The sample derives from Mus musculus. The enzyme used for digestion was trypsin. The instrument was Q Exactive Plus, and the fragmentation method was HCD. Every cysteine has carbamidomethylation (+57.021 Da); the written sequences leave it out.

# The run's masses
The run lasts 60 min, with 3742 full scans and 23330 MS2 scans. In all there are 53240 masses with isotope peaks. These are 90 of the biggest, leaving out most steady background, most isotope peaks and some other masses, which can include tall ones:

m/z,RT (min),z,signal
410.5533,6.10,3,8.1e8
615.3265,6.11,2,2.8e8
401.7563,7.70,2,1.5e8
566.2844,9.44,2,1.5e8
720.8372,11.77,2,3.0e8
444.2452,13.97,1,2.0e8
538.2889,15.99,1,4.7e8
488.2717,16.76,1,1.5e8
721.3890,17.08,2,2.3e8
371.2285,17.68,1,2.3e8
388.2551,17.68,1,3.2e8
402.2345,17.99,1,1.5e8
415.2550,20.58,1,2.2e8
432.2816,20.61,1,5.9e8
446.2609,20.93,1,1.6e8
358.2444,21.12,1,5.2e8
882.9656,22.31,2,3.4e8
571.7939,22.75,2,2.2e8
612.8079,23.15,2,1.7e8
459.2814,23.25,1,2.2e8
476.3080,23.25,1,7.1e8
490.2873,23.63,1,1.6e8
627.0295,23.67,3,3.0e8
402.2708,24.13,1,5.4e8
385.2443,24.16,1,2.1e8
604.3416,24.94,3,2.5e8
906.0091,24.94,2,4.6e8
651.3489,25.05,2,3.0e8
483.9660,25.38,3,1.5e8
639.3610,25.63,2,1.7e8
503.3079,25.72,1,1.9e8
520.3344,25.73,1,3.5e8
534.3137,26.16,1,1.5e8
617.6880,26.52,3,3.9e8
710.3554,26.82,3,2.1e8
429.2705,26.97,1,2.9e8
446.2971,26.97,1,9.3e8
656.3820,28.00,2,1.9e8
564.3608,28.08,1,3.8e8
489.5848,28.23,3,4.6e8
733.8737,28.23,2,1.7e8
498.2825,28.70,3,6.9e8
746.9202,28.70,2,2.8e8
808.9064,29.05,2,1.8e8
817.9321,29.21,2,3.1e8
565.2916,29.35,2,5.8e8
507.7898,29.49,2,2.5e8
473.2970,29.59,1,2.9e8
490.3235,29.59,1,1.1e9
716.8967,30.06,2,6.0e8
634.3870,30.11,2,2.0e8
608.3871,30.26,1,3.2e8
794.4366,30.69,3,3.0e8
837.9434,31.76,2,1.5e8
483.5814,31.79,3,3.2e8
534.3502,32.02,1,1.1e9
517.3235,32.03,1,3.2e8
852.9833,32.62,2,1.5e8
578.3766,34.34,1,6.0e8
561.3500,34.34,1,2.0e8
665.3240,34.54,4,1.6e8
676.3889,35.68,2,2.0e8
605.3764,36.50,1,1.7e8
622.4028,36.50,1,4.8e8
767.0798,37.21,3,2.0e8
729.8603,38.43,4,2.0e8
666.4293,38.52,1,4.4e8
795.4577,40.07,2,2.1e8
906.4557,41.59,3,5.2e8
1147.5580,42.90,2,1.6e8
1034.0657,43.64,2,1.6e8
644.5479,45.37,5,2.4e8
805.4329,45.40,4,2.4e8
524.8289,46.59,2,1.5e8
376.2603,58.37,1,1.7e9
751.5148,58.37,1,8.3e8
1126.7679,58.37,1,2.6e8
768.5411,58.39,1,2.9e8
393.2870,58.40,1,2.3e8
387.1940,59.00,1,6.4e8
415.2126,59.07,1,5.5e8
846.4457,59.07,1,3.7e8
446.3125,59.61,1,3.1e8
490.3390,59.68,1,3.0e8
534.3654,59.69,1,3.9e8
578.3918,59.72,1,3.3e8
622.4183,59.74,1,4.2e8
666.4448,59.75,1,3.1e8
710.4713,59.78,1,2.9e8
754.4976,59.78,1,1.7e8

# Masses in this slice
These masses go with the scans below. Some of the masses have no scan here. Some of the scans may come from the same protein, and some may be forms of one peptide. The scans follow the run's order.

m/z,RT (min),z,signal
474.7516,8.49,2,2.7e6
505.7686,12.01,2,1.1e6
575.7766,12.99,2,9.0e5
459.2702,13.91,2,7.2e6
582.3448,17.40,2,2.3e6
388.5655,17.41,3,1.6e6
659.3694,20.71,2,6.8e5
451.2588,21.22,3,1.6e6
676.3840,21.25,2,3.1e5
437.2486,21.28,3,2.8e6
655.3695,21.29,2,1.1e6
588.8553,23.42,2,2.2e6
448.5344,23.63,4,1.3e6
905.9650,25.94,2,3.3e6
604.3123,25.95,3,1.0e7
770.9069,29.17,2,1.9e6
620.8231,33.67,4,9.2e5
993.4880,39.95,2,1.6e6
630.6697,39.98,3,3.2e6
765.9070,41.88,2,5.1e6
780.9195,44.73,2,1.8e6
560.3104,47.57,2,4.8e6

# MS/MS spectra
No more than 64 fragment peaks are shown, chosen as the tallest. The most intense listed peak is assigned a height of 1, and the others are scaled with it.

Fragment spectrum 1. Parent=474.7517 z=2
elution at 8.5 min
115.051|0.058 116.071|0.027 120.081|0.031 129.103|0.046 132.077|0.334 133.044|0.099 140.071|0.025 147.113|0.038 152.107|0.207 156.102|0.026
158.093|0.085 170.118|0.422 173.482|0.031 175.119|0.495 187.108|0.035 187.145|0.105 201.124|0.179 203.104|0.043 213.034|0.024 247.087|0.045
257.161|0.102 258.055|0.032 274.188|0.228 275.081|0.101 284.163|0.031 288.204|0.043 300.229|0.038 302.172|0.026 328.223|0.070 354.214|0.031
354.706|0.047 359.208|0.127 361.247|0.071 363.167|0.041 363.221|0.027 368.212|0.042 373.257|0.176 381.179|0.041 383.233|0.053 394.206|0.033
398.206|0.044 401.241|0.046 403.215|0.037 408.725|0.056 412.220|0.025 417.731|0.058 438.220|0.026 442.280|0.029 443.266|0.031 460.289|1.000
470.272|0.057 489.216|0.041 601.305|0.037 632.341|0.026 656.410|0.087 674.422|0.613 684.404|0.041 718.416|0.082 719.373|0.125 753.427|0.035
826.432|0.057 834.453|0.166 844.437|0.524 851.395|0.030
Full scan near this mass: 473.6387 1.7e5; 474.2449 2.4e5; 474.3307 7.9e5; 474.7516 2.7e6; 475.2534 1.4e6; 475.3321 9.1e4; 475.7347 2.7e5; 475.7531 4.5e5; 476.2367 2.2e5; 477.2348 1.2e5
Marked peaks:
y1 +R 175.119
y2 +V 274.188
y3 +V 373.257
y4 +S 460.289
y5 +K[hydroxyisobutyryl] 674.422
y6 +C 834.453
y6^2 417.731
b2 +NC 275.081
b3 +K[hydroxyisobutyryl] 489.216
y1-17 158.093
y2-17 257.161
y4-18 442.280
y4-17 443.266
y5-18 656.410
y6-18^2 408.725
b2-17 258.055
a2 247.087
int. SV 187.108
int. K[hydroxyisobutyryl]S-18 284.163
int. K[hydroxyisobutyryl]S 302.172
int. K[hydroxyisobutyryl]SV-18 383.233
int. K[hydroxyisobutyryl]SV 401.241
imm(C(cam)) 133.044
Proposed peptide: NCK[hydroxyisobutyryl]SVVR [90%]

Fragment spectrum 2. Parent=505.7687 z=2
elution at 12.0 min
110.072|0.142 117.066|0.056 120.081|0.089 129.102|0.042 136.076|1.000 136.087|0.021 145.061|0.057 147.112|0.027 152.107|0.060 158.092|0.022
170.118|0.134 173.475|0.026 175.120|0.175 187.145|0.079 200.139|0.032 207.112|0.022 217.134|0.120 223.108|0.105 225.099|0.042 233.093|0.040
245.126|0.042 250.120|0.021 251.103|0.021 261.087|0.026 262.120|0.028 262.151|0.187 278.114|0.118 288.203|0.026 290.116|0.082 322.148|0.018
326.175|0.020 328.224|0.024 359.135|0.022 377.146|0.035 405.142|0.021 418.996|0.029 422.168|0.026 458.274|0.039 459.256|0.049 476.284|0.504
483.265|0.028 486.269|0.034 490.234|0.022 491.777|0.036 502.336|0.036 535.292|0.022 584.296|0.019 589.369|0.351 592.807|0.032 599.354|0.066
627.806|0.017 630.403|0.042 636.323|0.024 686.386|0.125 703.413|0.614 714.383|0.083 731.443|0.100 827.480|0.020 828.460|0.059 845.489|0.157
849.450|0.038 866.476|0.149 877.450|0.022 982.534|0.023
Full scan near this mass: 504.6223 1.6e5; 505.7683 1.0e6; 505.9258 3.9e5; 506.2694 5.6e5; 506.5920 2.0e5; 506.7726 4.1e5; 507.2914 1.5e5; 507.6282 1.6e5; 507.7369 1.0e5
Marked peaks:
y1 +R 175.120
y2 +S 262.151
y3 +K[hydroxyisobutyryl] 476.284
y4 +I 589.369
y5 +N 703.413
y6 +Y 866.476
b2 +GS 145.061
b4 +YN 422.168
y1-17 158.092
y2-17 245.126
y3-18 458.274
y3-17 459.256
y5-17 686.386
y6-17 849.450
b3-18 290.116
b4-17 405.142
a2 117.066
int. SY-28 223.108
int. SY-18 233.093
int. YN-28 250.120
int. SY 251.103
int. YN 278.114
int. IK[hydroxyisobutyryl] 328.224
imm(Y) 136.076
Proposed peptide: GSYNIK[hydroxyisobutyryl]SR [90%]

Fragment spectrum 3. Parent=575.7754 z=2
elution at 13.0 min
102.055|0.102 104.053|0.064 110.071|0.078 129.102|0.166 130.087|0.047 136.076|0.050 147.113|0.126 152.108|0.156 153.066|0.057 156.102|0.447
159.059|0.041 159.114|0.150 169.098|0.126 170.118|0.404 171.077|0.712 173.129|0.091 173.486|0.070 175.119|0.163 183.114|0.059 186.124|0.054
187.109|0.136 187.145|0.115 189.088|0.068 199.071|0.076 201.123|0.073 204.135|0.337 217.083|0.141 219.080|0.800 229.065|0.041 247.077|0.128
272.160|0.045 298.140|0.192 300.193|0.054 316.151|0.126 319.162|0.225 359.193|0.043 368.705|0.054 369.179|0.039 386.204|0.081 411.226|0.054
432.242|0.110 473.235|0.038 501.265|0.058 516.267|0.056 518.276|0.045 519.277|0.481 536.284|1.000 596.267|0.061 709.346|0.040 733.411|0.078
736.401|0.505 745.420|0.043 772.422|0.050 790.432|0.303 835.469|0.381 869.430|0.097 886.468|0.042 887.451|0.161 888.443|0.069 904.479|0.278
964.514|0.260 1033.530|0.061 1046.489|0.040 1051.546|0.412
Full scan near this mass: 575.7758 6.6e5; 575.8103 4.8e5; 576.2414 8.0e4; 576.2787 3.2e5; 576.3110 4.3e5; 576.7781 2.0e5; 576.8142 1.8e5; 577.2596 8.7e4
Marked peaks:
y1 +K 147.113
y2 +G 204.135
y3 +D 319.162
y4 +L 432.242
y5 +S 519.277
y6 +K[hydroxyisobutyryl] 733.411
y7 +G 790.432
y8 +N 904.479
b2 +DM 247.077
y1-18 129.102
y1-17 130.087
y2-18 186.124
y2-17 187.109
y5-18 501.265
y7-18 772.422
y8-18 886.468
y8-17 887.451
b2-18 229.065
a2 219.080
int. SLD-18 298.140
int. SLD 316.151
int. GK[hydroxyisobutyryl]S 359.193
int. NGK[hydroxyisobutyryl] 386.204
int. NGK[hydroxyisobutyryl]S 473.235
imm(M) 104.053
Proposed peptide: DMNGK[hydroxyisobutyryl]SLDGK [90%]

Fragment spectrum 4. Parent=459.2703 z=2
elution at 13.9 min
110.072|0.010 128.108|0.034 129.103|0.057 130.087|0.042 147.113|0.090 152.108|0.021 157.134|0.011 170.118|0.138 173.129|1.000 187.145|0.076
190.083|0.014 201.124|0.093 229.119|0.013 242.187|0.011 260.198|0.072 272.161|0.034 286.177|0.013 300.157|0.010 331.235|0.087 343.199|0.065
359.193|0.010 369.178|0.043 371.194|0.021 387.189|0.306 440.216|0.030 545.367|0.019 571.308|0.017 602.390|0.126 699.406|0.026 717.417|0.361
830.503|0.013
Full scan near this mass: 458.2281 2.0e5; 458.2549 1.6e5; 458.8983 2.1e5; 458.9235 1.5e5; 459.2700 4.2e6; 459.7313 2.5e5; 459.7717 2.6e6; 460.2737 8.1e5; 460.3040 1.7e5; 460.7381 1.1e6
Marked peaks:
y1 +K 147.113
y2 +I 260.198
y3 +A 331.235
y4 +K[hydroxyisobutyryl] 545.367
y5 +G 602.390
y6 +D 717.417
y7 +L 830.503
b2 +SL 201.124
y1-18 129.103
y1-17 130.087
y2-18 242.187
y6-18 699.406
a2 173.129
int. LD 229.119
int. GK[hydroxyisobutyryl] 272.161
int. K[hydroxyisobutyryl]A 286.177
int. GK[hydroxyisobutyryl]A 343.199
int. DGK[hydroxyisobutyryl] 387.189
Proposed peptide: SLDGK[hydroxyisobutyryl]AIK [90%]

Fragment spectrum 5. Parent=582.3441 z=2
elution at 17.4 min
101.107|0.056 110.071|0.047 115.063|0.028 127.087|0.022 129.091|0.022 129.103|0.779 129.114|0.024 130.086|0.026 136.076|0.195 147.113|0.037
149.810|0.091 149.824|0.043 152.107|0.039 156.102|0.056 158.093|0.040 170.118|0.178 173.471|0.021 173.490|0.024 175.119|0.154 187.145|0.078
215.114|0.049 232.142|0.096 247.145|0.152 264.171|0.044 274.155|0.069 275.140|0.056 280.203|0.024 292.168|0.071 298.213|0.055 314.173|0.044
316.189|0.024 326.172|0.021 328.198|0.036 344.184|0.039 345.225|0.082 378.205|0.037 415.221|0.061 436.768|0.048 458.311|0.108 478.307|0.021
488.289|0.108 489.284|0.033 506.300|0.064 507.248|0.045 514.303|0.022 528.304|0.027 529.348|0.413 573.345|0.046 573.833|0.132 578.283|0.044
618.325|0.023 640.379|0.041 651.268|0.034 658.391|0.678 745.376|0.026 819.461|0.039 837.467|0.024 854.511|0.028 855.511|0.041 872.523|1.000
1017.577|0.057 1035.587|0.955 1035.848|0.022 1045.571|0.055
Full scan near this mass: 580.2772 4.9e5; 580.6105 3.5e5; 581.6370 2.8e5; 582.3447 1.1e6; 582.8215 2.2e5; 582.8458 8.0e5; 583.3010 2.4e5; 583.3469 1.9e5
Marked peaks:
y1 +R 175.119
y2 +G 232.142
y3 +L 345.225
y4 +L 458.311
y5 +A 529.348
y6 +E 658.391
y7 +K[hydroxyisobutyryl] 872.523
y7^2 436.768
y8 +Y 1035.587
b2 +KY 292.168
b3 +K[hydroxyisobutyryl] 506.300
b6 +EAL 819.461
y1-17 158.093
y2-17 215.114
y3-17 328.198
y6-18 640.379
y7-18 854.511
y8-18 1017.577
b2-18 274.155
b2-17 275.140
b3-18 488.289
a1 101.107
a2 264.171
a3 478.307
p-18^2 573.345
p-17^2 573.833
int. ALL 298.213
int. EAL 314.173
int. K[hydroxyisobutyryl]E-28 316.189
int. K[hydroxyisobutyryl]E-18 326.172
int. K[hydroxyisobutyryl]E 344.184
int. YK[hydroxyisobutyryl] 378.205
int. K[hydroxyisobutyryl]EA 415.221
int. YK[hydroxyisobutyryl]E 507.248
int. K[hydroxyisobutyryl]EAL 528.304
int. YK[hydroxyisobutyryl]EA 578.283
imm(R) 129.114
imm(Y) 136.076
Proposed peptide: KYK[hydroxyisobutyryl]EALLGR [90%]

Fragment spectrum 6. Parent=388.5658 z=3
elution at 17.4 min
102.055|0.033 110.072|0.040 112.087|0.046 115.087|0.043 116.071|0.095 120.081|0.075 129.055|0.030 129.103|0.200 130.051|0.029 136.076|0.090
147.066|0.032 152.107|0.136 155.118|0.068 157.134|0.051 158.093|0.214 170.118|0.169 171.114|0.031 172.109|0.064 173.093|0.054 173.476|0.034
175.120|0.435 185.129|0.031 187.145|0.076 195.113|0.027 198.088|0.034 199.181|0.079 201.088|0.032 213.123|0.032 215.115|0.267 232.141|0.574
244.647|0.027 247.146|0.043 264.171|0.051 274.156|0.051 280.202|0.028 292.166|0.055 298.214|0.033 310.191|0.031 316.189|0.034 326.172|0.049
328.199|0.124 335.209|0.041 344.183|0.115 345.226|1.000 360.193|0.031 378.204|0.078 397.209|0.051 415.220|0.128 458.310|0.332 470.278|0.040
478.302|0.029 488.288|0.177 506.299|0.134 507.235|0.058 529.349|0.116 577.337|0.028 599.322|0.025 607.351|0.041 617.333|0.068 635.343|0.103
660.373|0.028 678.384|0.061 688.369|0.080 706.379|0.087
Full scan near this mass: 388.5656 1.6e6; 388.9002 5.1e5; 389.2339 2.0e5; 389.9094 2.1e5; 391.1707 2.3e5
The same neutral mass as scan 5, in a different charge state and at about the same time. Shared peaks include that scan's b2, b3, y1, y2, y3, y4 and y5.
Marked peaks:
y1 +R 175.120
y2 +G 232.141
y3 +L 345.226
y4 +L 458.310
y5 +A 529.349
b2 +KY 292.166
b3 +K[hydroxyisobutyryl] 506.299
b4 +E 635.343
b5 +A 706.379
y1-17 158.093
y2-17 215.115
y3-17 328.199
b2-18 274.156
b3-18 488.288
b3-18^2 244.647
b4-18 617.333
b5-18 688.369
a2 264.171
a3 478.302
a4 607.351
a5 678.384
int. AL-28 157.134
int. LG 171.114
int. EA-28 173.093
int. AL 185.129
int. EA 201.088
int. ALL 298.214
int. K[hydroxyisobutyryl]E-28 316.189
int. K[hydroxyisobutyryl]E-18 326.172
int. K[hydroxyisobutyryl]E 344.183
int. YK[hydroxyisobutyryl] 378.204
int. K[hydroxyisobutyryl]EA-18 397.209
int. K[hydroxyisobutyryl]EA 415.220
imm(E) 102.055
imm(R-17) 112.087
imm(Y) 136.076
Proposed peptide: KYK[hydroxyisobutyryl]EALLGR [90%]

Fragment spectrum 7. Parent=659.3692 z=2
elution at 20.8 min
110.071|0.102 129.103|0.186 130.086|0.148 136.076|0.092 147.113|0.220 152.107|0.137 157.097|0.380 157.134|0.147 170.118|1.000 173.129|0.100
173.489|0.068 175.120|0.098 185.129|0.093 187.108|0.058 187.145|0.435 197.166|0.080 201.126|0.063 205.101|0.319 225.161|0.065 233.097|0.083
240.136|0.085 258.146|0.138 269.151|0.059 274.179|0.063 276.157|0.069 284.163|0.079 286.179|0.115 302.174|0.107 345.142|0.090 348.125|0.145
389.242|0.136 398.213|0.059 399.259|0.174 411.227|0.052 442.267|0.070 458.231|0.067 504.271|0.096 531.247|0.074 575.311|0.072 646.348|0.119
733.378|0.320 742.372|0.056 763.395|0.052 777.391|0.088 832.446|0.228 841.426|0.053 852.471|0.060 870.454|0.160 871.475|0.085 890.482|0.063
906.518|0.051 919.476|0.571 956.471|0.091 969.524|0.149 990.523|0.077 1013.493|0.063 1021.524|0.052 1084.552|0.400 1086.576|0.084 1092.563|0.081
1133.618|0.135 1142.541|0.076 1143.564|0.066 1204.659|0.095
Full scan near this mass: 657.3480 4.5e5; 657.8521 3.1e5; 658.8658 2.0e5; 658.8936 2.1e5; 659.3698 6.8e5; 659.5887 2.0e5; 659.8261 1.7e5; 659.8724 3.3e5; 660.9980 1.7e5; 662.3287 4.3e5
Marked peaks:
y1 +K 147.113
y2 +E 276.157
y3 +L 389.242
y4 +D 504.271
y5 +A 575.311
y6 +A 646.348
y7 +S 733.378
y8 +V 832.446
y9 +S 919.476
y10 +K[hydroxyisobutyryl] 1133.618
y11 +A 1204.659
b2 +IA 185.129
b3 +K[hydroxyisobutyryl] 399.259
y1-18 129.103
y1-17 130.086
y2-18 258.146
a2 157.134
int. SAAD 345.142
Proposed peptide: IAK[hydroxyisobutyryl]SVSAADLEK [90%]

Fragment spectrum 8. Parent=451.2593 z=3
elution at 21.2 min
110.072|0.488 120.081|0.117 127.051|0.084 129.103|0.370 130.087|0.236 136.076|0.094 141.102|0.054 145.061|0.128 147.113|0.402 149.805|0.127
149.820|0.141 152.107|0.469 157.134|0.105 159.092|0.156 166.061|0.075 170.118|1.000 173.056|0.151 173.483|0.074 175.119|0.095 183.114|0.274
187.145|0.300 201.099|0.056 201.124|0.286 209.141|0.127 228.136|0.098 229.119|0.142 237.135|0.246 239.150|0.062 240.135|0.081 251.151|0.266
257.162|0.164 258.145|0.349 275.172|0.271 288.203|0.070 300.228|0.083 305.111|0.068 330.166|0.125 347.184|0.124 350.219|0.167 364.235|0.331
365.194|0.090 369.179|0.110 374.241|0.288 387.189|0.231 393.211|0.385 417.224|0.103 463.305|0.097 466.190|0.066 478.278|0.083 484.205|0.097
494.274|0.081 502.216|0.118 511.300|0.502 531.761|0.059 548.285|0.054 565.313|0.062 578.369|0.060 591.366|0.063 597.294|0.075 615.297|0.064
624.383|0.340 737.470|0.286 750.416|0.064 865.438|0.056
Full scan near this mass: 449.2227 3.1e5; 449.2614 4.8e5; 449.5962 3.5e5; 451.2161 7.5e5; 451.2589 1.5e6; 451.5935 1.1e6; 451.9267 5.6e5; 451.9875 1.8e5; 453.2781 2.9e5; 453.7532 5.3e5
Marked peaks:
y1 +K 147.113
y2 +Q 275.172
y3 +V 374.241
y4 +H 511.300
y5 +I 624.383
y6 +L 737.470
b2 +LD 229.119
b5 +GDK[hydroxyisobutyryl] 615.297
y1-18 129.103
y1-17 130.087
y2-18 257.162
y4-17 494.274
b5-18 597.294
a2 201.124
a3 258.145
int. IHV 350.219
int. LIH 364.235
int. HVQ 365.194
int. GDK[hydroxyisobutyryl] 387.189
int. LIHV 463.305
int. IHVQ 478.278
int. DGDK[hydroxyisobutyryl] 502.216
int. K[hydroxyisobutyryl]LIH 578.369
imm(H) 110.072
Proposed peptide: LDGDK[hydroxyisobutyryl]LIHVQK [85%]

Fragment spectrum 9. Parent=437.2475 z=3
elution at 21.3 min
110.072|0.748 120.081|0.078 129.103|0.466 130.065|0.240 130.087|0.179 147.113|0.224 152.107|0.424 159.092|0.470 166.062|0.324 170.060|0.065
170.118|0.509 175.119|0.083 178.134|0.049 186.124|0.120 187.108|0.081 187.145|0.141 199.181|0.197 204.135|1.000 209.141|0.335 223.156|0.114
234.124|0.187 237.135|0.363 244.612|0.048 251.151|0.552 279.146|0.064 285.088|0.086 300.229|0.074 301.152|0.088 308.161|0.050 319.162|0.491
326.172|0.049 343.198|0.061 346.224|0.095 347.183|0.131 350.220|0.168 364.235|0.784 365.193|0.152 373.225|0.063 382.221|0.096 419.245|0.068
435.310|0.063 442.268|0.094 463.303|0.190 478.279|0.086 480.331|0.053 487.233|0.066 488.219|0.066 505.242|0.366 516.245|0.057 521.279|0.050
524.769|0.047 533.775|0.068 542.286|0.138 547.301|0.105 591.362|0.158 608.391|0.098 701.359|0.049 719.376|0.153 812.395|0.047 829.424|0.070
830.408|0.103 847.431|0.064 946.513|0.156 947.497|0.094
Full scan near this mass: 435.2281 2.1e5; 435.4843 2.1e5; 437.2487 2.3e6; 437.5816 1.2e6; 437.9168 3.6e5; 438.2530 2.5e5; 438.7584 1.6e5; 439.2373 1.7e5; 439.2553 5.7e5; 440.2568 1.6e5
Marked peaks:
y1 +K 147.113
y2 +G 204.135
y3 +D 319.162
y4 +W 505.242
y5 +K[hydroxyisobutyryl] 719.376
y6 +Q 847.431
y8^2 +HV 542.286
b3 +LIH 364.235
b4 +V 463.303
b5 +Q 591.362
y1-18 129.103
y1-17 130.087
y2-18 186.124
y2-17 187.108
y3-18 301.152
y4-18 487.233
y4-17 488.219
y4-17^2 244.612
y5-18 701.359
y6-18 829.424
y6-17 830.408
y8-17^2 533.775
b3-18 346.224
a2 199.181
a4 435.310
int. HV-28 209.141
int. IH-28 223.156
int. HV 237.135
int. IH 251.151
int. QK[hydroxyisobutyryl] 343.198
int. IHV 350.220
int. HVQ 365.193
int. VQK[hydroxyisobutyryl] 442.268
int. IHVQ 478.279
int. K[hydroxyisobutyryl]WD 516.245
imm(H) 110.072
imm(W) 159.092
Proposed peptide: LIHVQK[hydroxyisobutyryl]WDGK [90%]

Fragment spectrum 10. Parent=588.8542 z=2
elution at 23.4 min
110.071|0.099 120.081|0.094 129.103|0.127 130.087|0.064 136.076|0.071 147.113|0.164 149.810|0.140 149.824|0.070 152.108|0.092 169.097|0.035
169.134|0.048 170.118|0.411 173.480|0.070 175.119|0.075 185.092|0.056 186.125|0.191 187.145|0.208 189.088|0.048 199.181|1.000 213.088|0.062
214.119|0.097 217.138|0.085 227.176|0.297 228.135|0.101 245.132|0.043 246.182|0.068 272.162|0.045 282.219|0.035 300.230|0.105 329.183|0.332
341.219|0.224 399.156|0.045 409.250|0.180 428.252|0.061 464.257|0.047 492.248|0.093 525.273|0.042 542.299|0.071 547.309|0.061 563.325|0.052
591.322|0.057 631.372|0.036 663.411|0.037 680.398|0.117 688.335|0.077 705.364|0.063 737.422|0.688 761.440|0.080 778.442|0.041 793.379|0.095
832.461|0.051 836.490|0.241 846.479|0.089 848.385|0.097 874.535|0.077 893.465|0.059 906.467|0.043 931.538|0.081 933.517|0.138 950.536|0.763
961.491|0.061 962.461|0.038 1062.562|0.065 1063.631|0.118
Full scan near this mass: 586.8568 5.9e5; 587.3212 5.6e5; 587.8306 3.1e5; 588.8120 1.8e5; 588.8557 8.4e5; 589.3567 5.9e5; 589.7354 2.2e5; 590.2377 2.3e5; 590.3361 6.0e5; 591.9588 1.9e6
Marked peaks:
y1 +K 147.113
y2 +V 246.182
y3 +Y 409.250
y5 +GK[hydroxyisobutyryl] 680.398
y6 +G 737.422
y7 +V 836.490
y8 +N 950.536
b2 +II 227.176
b3 +N 341.219
b8 931.538
y1-18 129.103
y1-17 130.087
y8-17 933.517
a2 199.181
int. NV-28 186.125
int. NV 214.119
int. IN 228.135
int. GK[hydroxyisobutyryl] 272.162
int. GGK[hydroxyisobutyryl] 329.183
int. VGGK[hydroxyisobutyryl] 428.252
int. GGK[hydroxyisobutyryl]Y 492.248
imm(Y) 136.076
Proposed peptide: IINVGGK[hydroxyisobutyryl]YVK [90%]

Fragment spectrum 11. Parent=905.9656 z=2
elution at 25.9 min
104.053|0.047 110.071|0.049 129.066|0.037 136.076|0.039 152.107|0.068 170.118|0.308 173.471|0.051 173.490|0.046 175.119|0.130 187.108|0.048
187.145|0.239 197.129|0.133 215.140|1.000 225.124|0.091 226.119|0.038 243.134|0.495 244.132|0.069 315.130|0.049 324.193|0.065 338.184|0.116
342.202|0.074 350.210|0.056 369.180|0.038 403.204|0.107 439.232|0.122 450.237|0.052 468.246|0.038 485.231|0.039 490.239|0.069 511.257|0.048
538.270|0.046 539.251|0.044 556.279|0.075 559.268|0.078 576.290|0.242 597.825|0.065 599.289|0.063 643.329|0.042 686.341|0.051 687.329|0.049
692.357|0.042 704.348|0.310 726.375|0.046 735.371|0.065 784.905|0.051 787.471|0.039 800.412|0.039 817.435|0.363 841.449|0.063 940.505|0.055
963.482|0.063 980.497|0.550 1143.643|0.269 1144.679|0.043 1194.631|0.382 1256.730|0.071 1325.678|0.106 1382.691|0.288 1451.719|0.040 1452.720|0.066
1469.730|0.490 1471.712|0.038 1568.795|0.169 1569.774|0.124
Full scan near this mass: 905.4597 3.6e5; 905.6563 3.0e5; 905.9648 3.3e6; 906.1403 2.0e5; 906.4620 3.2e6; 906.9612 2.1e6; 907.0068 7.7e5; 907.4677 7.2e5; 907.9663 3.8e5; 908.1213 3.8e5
Marked peaks:
y1 +R 175.119
y2 +Y 338.184
y3 +T 439.232
y4 +H 576.290
y5 +Q 704.348
y6 +I 817.435
y7 +Y 980.497
y8 +K[hydroxyisobutyryl] 1194.631
y8^2 597.825
y9 +M 1325.678
y10 +G 1382.691
y11 +S 1469.730
y11^2 735.371
y12 +V 1568.795
y12^2 784.905
y13^2 +I 841.449
b2 +EI 243.134
b3 +V 342.202
y4-17 559.268
y5-18 686.341
y5-17 687.329
y6-17 800.412
y7-17 963.482
y11-18 1451.719
y11-17 1452.720
b2-18 225.124
b3-18 324.193
b5-18 468.246
b6-18 599.289
a2 215.140
int. VS 187.108
int. VSG-18 226.119
int. VSG 244.132
int. GMK[hydroxyisobutyryl] 403.204
imm(M) 104.053
imm(H) 110.071
imm(Y) 136.076
Proposed peptide: EIVSGMK[hydroxyisobutyryl]YIQHTYR [90%]

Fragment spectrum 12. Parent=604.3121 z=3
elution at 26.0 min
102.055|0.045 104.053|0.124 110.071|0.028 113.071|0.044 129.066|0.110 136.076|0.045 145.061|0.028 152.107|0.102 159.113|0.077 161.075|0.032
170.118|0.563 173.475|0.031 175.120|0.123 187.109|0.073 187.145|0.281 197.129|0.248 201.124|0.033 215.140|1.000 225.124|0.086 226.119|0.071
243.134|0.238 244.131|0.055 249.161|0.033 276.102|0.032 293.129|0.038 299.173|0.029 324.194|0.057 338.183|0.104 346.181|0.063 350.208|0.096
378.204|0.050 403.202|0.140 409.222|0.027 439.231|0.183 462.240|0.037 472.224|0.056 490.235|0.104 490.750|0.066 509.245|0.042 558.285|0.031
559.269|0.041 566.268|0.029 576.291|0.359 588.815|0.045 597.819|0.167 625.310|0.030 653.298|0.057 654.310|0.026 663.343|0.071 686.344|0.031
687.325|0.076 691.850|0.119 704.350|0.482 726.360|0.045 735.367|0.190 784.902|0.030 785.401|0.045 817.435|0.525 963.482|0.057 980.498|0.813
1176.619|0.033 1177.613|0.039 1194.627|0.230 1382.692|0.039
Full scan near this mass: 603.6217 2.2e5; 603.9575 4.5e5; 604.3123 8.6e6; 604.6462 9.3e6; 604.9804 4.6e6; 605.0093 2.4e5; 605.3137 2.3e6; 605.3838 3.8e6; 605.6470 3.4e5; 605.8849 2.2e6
The same neutral mass as scan 11, in a different charge state and at about the same time. Recurring here: scan 11's y5, y6, y7, y8, y8^2, y10, y11^2 and y12^2.
Marked peaks:
y1 +R 175.120
y2 +Y 338.183
y3 +T 439.231
y4 +H 576.291
y5 +Q 704.350
y6 +I 817.435
y6^2 409.222
y7 +Y 980.498
y7^2 490.750
y8 +K[hydroxyisobutyryl] 1194.627
y8^2 597.819
y9^2 +M 663.343
y10 +G 1382.692
y10^2 691.850
y11^2 +S 735.367
y12^2 +V 784.902
b2 +EI 243.134
y4-18 558.285
y4-17 559.269
y5-18 686.344
y5-17 687.325
y8-18 1176.619
y8-17 1177.613
y8-18^2 588.815
y11-18^2 726.360
b2-18 225.124
b3-18 324.194
a1 102.055
a2 215.140
int. SG 145.061
int. VS-28 159.113
int. VS 187.109
int. VSG-18 226.119
int. VSG 244.131
int. SGM 276.102
int. MK[hydroxyisobutyryl] 346.181
int. K[hydroxyisobutyryl]Y-28 350.208
int. K[hydroxyisobutyryl]Y 378.204
int. GMK[hydroxyisobutyryl] 403.202
int. SGMK[hydroxyisobutyryl] 490.235
int. MK[hydroxyisobutyryl]Y 509.245
int. GMK[hydroxyisobutyryl]Y 566.268
imm(M) 104.053
imm(H) 110.071
imm(Y) 136.076
y12^2 iso1 785.401
Proposed peptide: EIVSGMK[hydroxyisobutyryl]YIQHTYR [90%]

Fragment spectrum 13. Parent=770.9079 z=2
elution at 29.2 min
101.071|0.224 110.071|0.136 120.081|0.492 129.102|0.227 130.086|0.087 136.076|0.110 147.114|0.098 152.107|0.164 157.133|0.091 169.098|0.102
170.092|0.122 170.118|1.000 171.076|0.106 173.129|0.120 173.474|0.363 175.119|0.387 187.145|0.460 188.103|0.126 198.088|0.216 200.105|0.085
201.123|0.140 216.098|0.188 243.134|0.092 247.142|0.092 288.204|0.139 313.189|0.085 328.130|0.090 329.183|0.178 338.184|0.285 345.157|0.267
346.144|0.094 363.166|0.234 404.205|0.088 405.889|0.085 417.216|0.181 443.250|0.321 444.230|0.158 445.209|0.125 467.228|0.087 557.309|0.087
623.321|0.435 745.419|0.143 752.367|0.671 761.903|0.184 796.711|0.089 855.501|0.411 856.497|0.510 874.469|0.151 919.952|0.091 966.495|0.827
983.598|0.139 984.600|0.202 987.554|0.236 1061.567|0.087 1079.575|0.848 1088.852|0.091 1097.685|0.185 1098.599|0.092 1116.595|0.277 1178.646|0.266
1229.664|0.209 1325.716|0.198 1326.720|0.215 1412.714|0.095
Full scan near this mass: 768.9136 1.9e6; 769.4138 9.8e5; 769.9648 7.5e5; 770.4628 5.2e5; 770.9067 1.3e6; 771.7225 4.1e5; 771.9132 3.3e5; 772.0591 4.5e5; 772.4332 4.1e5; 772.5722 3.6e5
Marked peaks:
y1 +R 175.119
y2 +Y 338.184
y3 +E 467.228
y5 +GV 623.321
y6 +E 752.367
y7 +K[hydroxyisobutyryl] 966.495
y8 +L 1079.575
y9 +V 1178.646
y10 +F 1325.716
b2 +QS 216.098
b3 +F 363.166
y8-18 1061.567
b2-18 198.088
b3-18 345.157
b3-17 346.144
b4-18 444.230
b4-17 445.209
b5-18 557.309
a1 101.071
a2 188.103
p-18^2 761.903
imm(F) 120.081
imm(Y) 136.076
y10 iso1 1326.720
Proposed peptide: QSFVLK[hydroxyisobutyryl]EGVEYR [90%]

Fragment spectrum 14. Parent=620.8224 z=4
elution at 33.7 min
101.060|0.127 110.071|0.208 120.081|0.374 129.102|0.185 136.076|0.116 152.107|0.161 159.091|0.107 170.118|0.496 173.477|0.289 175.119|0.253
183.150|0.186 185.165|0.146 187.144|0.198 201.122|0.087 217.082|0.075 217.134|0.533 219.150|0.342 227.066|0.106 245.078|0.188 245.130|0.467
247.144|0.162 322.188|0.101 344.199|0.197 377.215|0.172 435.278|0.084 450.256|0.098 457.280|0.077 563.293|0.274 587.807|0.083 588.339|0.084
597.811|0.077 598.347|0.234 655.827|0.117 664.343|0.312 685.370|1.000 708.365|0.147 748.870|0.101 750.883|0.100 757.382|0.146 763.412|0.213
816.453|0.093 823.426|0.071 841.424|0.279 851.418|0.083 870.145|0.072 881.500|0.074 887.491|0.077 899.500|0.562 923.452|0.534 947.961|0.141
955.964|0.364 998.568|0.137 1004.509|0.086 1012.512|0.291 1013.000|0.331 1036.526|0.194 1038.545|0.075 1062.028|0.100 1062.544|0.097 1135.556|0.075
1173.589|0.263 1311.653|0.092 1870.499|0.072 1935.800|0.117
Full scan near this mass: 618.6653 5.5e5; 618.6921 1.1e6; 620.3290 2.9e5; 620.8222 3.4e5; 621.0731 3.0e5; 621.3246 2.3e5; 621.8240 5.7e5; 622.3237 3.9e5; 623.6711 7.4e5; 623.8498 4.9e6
Marked peaks:
y1 +R 175.119
y3 +TT 377.215
y4 +W 563.293
y5 +T 664.343
y6 +V 763.412
y7 +C 923.452
y8 +I 1036.526
y9 +H 1173.589
y10^2 +H 655.827
y11^2 +W 748.870
y13^2 +GK 841.424
y15^2 +ND 955.964
y16^2 +I 1012.512
y17^2 +V 1062.028
y17^3 708.365
y18^2 +F 1135.556
y18^3 757.382
b4 457.280
a2 183.150
int. PFV 344.199
imm(H) 110.071
imm(F) 120.081
imm(W) 159.091
Proposed peptide: LPFVINDGKWHHICVTWTTR [99%]

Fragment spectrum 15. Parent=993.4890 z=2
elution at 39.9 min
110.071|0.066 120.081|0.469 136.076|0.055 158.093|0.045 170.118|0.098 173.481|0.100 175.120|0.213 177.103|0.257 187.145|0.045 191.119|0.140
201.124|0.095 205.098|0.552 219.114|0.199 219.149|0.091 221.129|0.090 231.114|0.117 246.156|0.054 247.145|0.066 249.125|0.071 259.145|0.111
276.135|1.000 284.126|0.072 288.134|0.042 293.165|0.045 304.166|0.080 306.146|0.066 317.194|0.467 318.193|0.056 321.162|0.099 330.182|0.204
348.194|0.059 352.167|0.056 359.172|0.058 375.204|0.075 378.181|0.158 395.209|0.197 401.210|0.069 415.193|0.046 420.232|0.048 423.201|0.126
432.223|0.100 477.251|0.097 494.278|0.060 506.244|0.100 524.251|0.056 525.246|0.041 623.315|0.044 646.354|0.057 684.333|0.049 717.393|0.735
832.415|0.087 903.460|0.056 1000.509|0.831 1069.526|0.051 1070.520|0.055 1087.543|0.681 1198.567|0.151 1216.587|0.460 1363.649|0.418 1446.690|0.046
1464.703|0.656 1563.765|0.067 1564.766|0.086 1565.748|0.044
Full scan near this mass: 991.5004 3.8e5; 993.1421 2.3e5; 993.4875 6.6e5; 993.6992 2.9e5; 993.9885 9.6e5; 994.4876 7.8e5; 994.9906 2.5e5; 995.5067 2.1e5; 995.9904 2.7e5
Marked peaks:
y1 +R 175.120
y2 +A 246.156
y3 +A 317.194
y4 +D 432.223
y5 +K[hydroxyisobutyryl] 646.354
y6 +A 717.393
y7 +D 832.415
y8 +A 903.460
y9 +P 1000.509
y10 +S 1087.543
y11 +E 1216.587
y12 +F 1363.649
y13 +T 1464.703
y14 +V 1563.765
b2 +GF 205.098
b3 +A 276.135
b4 +F 423.201
b6 +VT 623.315
y1-17 158.093
y4-17 415.193
y10-18 1069.526
y10-17 1070.520
y11-18 1198.567
y13-18 1446.690
a2 177.103
a4 395.209
int. FA-28 191.119
int. VT 201.124
int. FA 219.114
int. FV-28 219.149
int. TF-28 221.129
int. TF-18 231.114
int. FV 247.145
int. TF 249.125
int. PAD 284.126
int. FVT-18 330.182
int. FVT 348.194
imm(F) 120.081
y14 iso1 1564.766
Proposed peptide: GFAFVTFESPADAK[hydroxyisobutyryl]DAAR [90%]

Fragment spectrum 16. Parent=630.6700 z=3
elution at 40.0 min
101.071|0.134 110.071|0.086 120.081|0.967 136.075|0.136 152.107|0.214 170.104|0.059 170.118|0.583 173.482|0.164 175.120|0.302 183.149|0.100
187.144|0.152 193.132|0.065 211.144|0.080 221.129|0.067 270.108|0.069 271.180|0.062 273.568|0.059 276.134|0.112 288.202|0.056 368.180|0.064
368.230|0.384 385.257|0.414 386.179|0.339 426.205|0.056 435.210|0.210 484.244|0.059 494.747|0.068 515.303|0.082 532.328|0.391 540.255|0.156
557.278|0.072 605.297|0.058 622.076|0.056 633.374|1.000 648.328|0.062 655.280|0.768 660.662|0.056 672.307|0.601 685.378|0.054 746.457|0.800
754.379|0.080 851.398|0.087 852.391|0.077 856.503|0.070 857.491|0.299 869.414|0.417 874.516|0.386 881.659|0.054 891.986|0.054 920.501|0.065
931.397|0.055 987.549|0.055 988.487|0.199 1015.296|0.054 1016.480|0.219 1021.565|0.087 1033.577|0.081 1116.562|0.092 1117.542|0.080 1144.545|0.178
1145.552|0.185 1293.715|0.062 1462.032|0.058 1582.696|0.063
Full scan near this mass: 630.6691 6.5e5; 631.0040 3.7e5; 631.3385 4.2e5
Marked peaks:
y1 +R 175.120
y2 +L 288.202
y3 +P 385.257
y3^2 193.132
y4 +F 532.328
y5 +T 633.374
y6 +L 746.457
y7 +Q 874.516
b3 +DNR 386.179
b5 +PG 540.255
b6 +D 655.280
b7 +K[hydroxyisobutyryl] 869.414
b7^2 435.210
b8 +F 1016.480
b9 +Q 1144.545
y2-17 271.180
y3-17 368.230
y4-17 515.303
y7-18 856.503
y7-17 857.491
b7-18 851.398
b7-17 852.391
b7-18^2 426.205
a8 988.487
int. PL-28 183.149
int. PL 211.144
int. PGD 270.108
int. FQ 276.134
int. PGDK[hydroxyisobutyryl] 484.244
int. DK[hydroxyisobutyryl]FQ 605.297
imm(Q) 101.071
imm(F) 120.081
b9 iso1 1145.552
Proposed peptide: DNRPGDK[hydroxyisobutyryl]FQLTFPLR [90%]

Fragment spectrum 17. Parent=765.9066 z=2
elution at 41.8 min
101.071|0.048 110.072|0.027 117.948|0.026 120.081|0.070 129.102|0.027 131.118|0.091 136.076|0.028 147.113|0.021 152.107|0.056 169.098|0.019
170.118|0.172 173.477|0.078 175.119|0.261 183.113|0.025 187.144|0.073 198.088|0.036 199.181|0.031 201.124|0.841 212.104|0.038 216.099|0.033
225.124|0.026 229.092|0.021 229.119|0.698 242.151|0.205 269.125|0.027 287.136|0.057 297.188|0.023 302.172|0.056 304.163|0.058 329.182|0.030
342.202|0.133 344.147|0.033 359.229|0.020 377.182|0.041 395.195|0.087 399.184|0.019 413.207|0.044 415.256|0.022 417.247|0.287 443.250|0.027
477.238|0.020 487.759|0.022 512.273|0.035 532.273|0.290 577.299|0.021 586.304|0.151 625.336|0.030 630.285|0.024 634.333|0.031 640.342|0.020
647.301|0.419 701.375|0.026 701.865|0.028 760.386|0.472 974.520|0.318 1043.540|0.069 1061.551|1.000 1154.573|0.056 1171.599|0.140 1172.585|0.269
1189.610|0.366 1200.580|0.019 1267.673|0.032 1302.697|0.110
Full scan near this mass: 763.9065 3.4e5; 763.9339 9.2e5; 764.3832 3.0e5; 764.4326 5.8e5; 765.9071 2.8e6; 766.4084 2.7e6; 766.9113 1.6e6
Marked peaks:
y1 +R 175.119
y2 +E 304.163
y3 +L 417.247
y4 +D 532.273
y5 +D 647.301
y6 +I 760.386
y7 +K[hydroxyisobutyryl] 974.520
y7^2 487.759
y8 +S 1061.551
y9 +Q 1189.610
y10 +L 1302.697
b2 +DL 229.119
b3 +L 342.202
y2-17 287.136
y8-18 1043.540
y9-18 1171.599
y9-17 1172.585
y9-18^2 586.304
a2 201.124
int. QS-18 198.088
int. QS 216.099
int. LQ 242.151
int. SK[hydroxyisobutyryl] 302.172
int. LQS 329.182
int. IDD 344.147
int. SK[hydroxyisobutyryl]I 415.256
int. K[hydroxyisobutyryl]ID 443.250
imm(Q) 101.071
Proposed peptide: DLLQSK[hydroxyisobutyryl]IDDLER [90%]

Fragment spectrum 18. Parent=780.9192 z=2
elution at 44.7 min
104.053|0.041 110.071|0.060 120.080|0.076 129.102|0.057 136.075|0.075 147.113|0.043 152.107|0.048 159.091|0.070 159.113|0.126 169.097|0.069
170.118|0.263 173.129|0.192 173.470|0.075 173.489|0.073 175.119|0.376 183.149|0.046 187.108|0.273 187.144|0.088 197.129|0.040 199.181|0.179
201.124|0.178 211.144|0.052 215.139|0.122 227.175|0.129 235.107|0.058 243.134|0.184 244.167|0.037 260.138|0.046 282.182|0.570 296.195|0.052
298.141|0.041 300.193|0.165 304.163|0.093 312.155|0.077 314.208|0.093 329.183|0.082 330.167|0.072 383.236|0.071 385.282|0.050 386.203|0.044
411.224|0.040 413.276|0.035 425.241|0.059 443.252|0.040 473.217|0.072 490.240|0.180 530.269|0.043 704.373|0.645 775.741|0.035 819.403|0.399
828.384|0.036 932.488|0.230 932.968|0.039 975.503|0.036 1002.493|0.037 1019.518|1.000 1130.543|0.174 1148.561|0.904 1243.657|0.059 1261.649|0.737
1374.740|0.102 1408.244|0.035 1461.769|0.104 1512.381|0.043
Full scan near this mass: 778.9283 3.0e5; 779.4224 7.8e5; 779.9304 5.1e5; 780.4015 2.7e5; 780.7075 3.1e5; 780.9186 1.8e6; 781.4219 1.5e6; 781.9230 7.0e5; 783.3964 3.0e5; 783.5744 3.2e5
Marked peaks:
y1 +R 175.119
y2 +E 304.163
y3 +W 490.240
y4 +K[hydroxyisobutyryl] 704.373
y5 +D 819.403
y6 +L 932.488
y7 +S 1019.518
y8 +E 1148.561
y9 +L 1261.649
y10 +I 1374.740
y11 +S 1461.769
b2 +VS 187.108
b3 +I 300.193
b4 +L 413.276
y3-17 473.217
y7-17 1002.493
y8-18 1130.543
b2-18 169.097
b3-18 282.182
a2 159.113
a4 385.282
int. SI-28 173.129
int. IL-28 199.181
int. SI 201.124
int. LE-28 215.139
int. IL 227.175
int. LE 243.134
int. SIL 314.208
int. DK[hydroxyisobutyryl] 330.167
int. LDK[hydroxyisobutyryl] 443.252
imm(W) 159.091
Proposed peptide: VSILESLDK[hydroxyisobutyryl]WER [90%]

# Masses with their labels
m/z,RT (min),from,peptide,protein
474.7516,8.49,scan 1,NCK[hydroxyisobutyryl]SVVR,Fabp7
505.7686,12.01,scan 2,GSYNIK[hydroxyisobutyryl]SR,Arhgdia
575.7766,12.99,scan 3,DMNGK[hydroxyisobutyryl]SLDGK,Rbmxl1 (or a close relative)
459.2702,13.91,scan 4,SLDGK[hydroxyisobutyryl]AIK,Rbmxl1 (or a close relative)
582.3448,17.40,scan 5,KYK[hydroxyisobutyryl]EALLGR,Arhgdia
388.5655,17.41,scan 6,KYK[hydroxyisobutyryl]EALLGR,Arhgdia
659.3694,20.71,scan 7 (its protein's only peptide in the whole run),IAK[hydroxyisobutyryl]SVSAADLEK,Katnal1 (rests on one peptide)
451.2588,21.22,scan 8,LDGDK[hydroxyisobutyryl]LIHVQK,Fabp7
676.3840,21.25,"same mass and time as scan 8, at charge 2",LDGDK[hydroxyisobutyryl]LIHVQK,Fabp7
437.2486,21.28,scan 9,LIHVQK[hydroxyisobutyryl]WDGK,Fabp7
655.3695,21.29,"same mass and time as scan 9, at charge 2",LIHVQK[hydroxyisobutyryl]WDGK,Fabp7
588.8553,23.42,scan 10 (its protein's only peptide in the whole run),IINVGGK[hydroxyisobutyryl]YVK,Rab4a (rests on one peptide)
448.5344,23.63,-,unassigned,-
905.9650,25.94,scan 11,EIVSGMK[hydroxyisobutyryl]YIQHTYR,Arhgdia
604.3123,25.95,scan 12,EIVSGMK[hydroxyisobutyryl]YIQHTYR,Arhgdia
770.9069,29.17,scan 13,QSFVLK[hydroxyisobutyryl]EGVEYR,Arhgdia
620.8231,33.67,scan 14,LPFVINDGKWHHICVTWTTR,Nptx1
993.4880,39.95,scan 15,GFAFVTFESPADAK[hydroxyisobutyryl]DAAR,Rbmxl1 (or a close relative)
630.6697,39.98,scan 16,DNRPGDK[hydroxyisobutyryl]FQLTFPLR,Nptx1
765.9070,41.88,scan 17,DLLQSK[hydroxyisobutyryl]IDDLER,Nptx1
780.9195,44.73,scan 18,VSILESLDK[hydroxyisobutyryl]WER,Prkar1a
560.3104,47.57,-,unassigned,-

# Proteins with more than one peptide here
- Scans 1, 8 and 9: 3 peptides of Fatty acid-binding protein, brain (Fabp7, P51880). These scans cover residues 80-101 of its 132 residues.
- Scans 2, 5, 6, 11, 12 and 13: 4 peptides of Rho GDP-dissociation inhibitor 1 (Arhgdia, Q99PT1). These scans cover residues 50-58, 100-111, 121-134 and 173-180 of its 204 residues.
- Scans 3, 4 and 15: 3 peptides of RNA binding motif protein, X-linked-like-1 (Rbmxl1, Q91VM5). These scans cover residues 50-80 of its 388 residues. Each could also come from a close relative.
- Scans 14, 16 and 17: 3 peptides of Neuronal pentraxin-1 (Nptx1, Q62443). These scans cover residues 164-175, 221-235 and 303-322 of its 432 residues.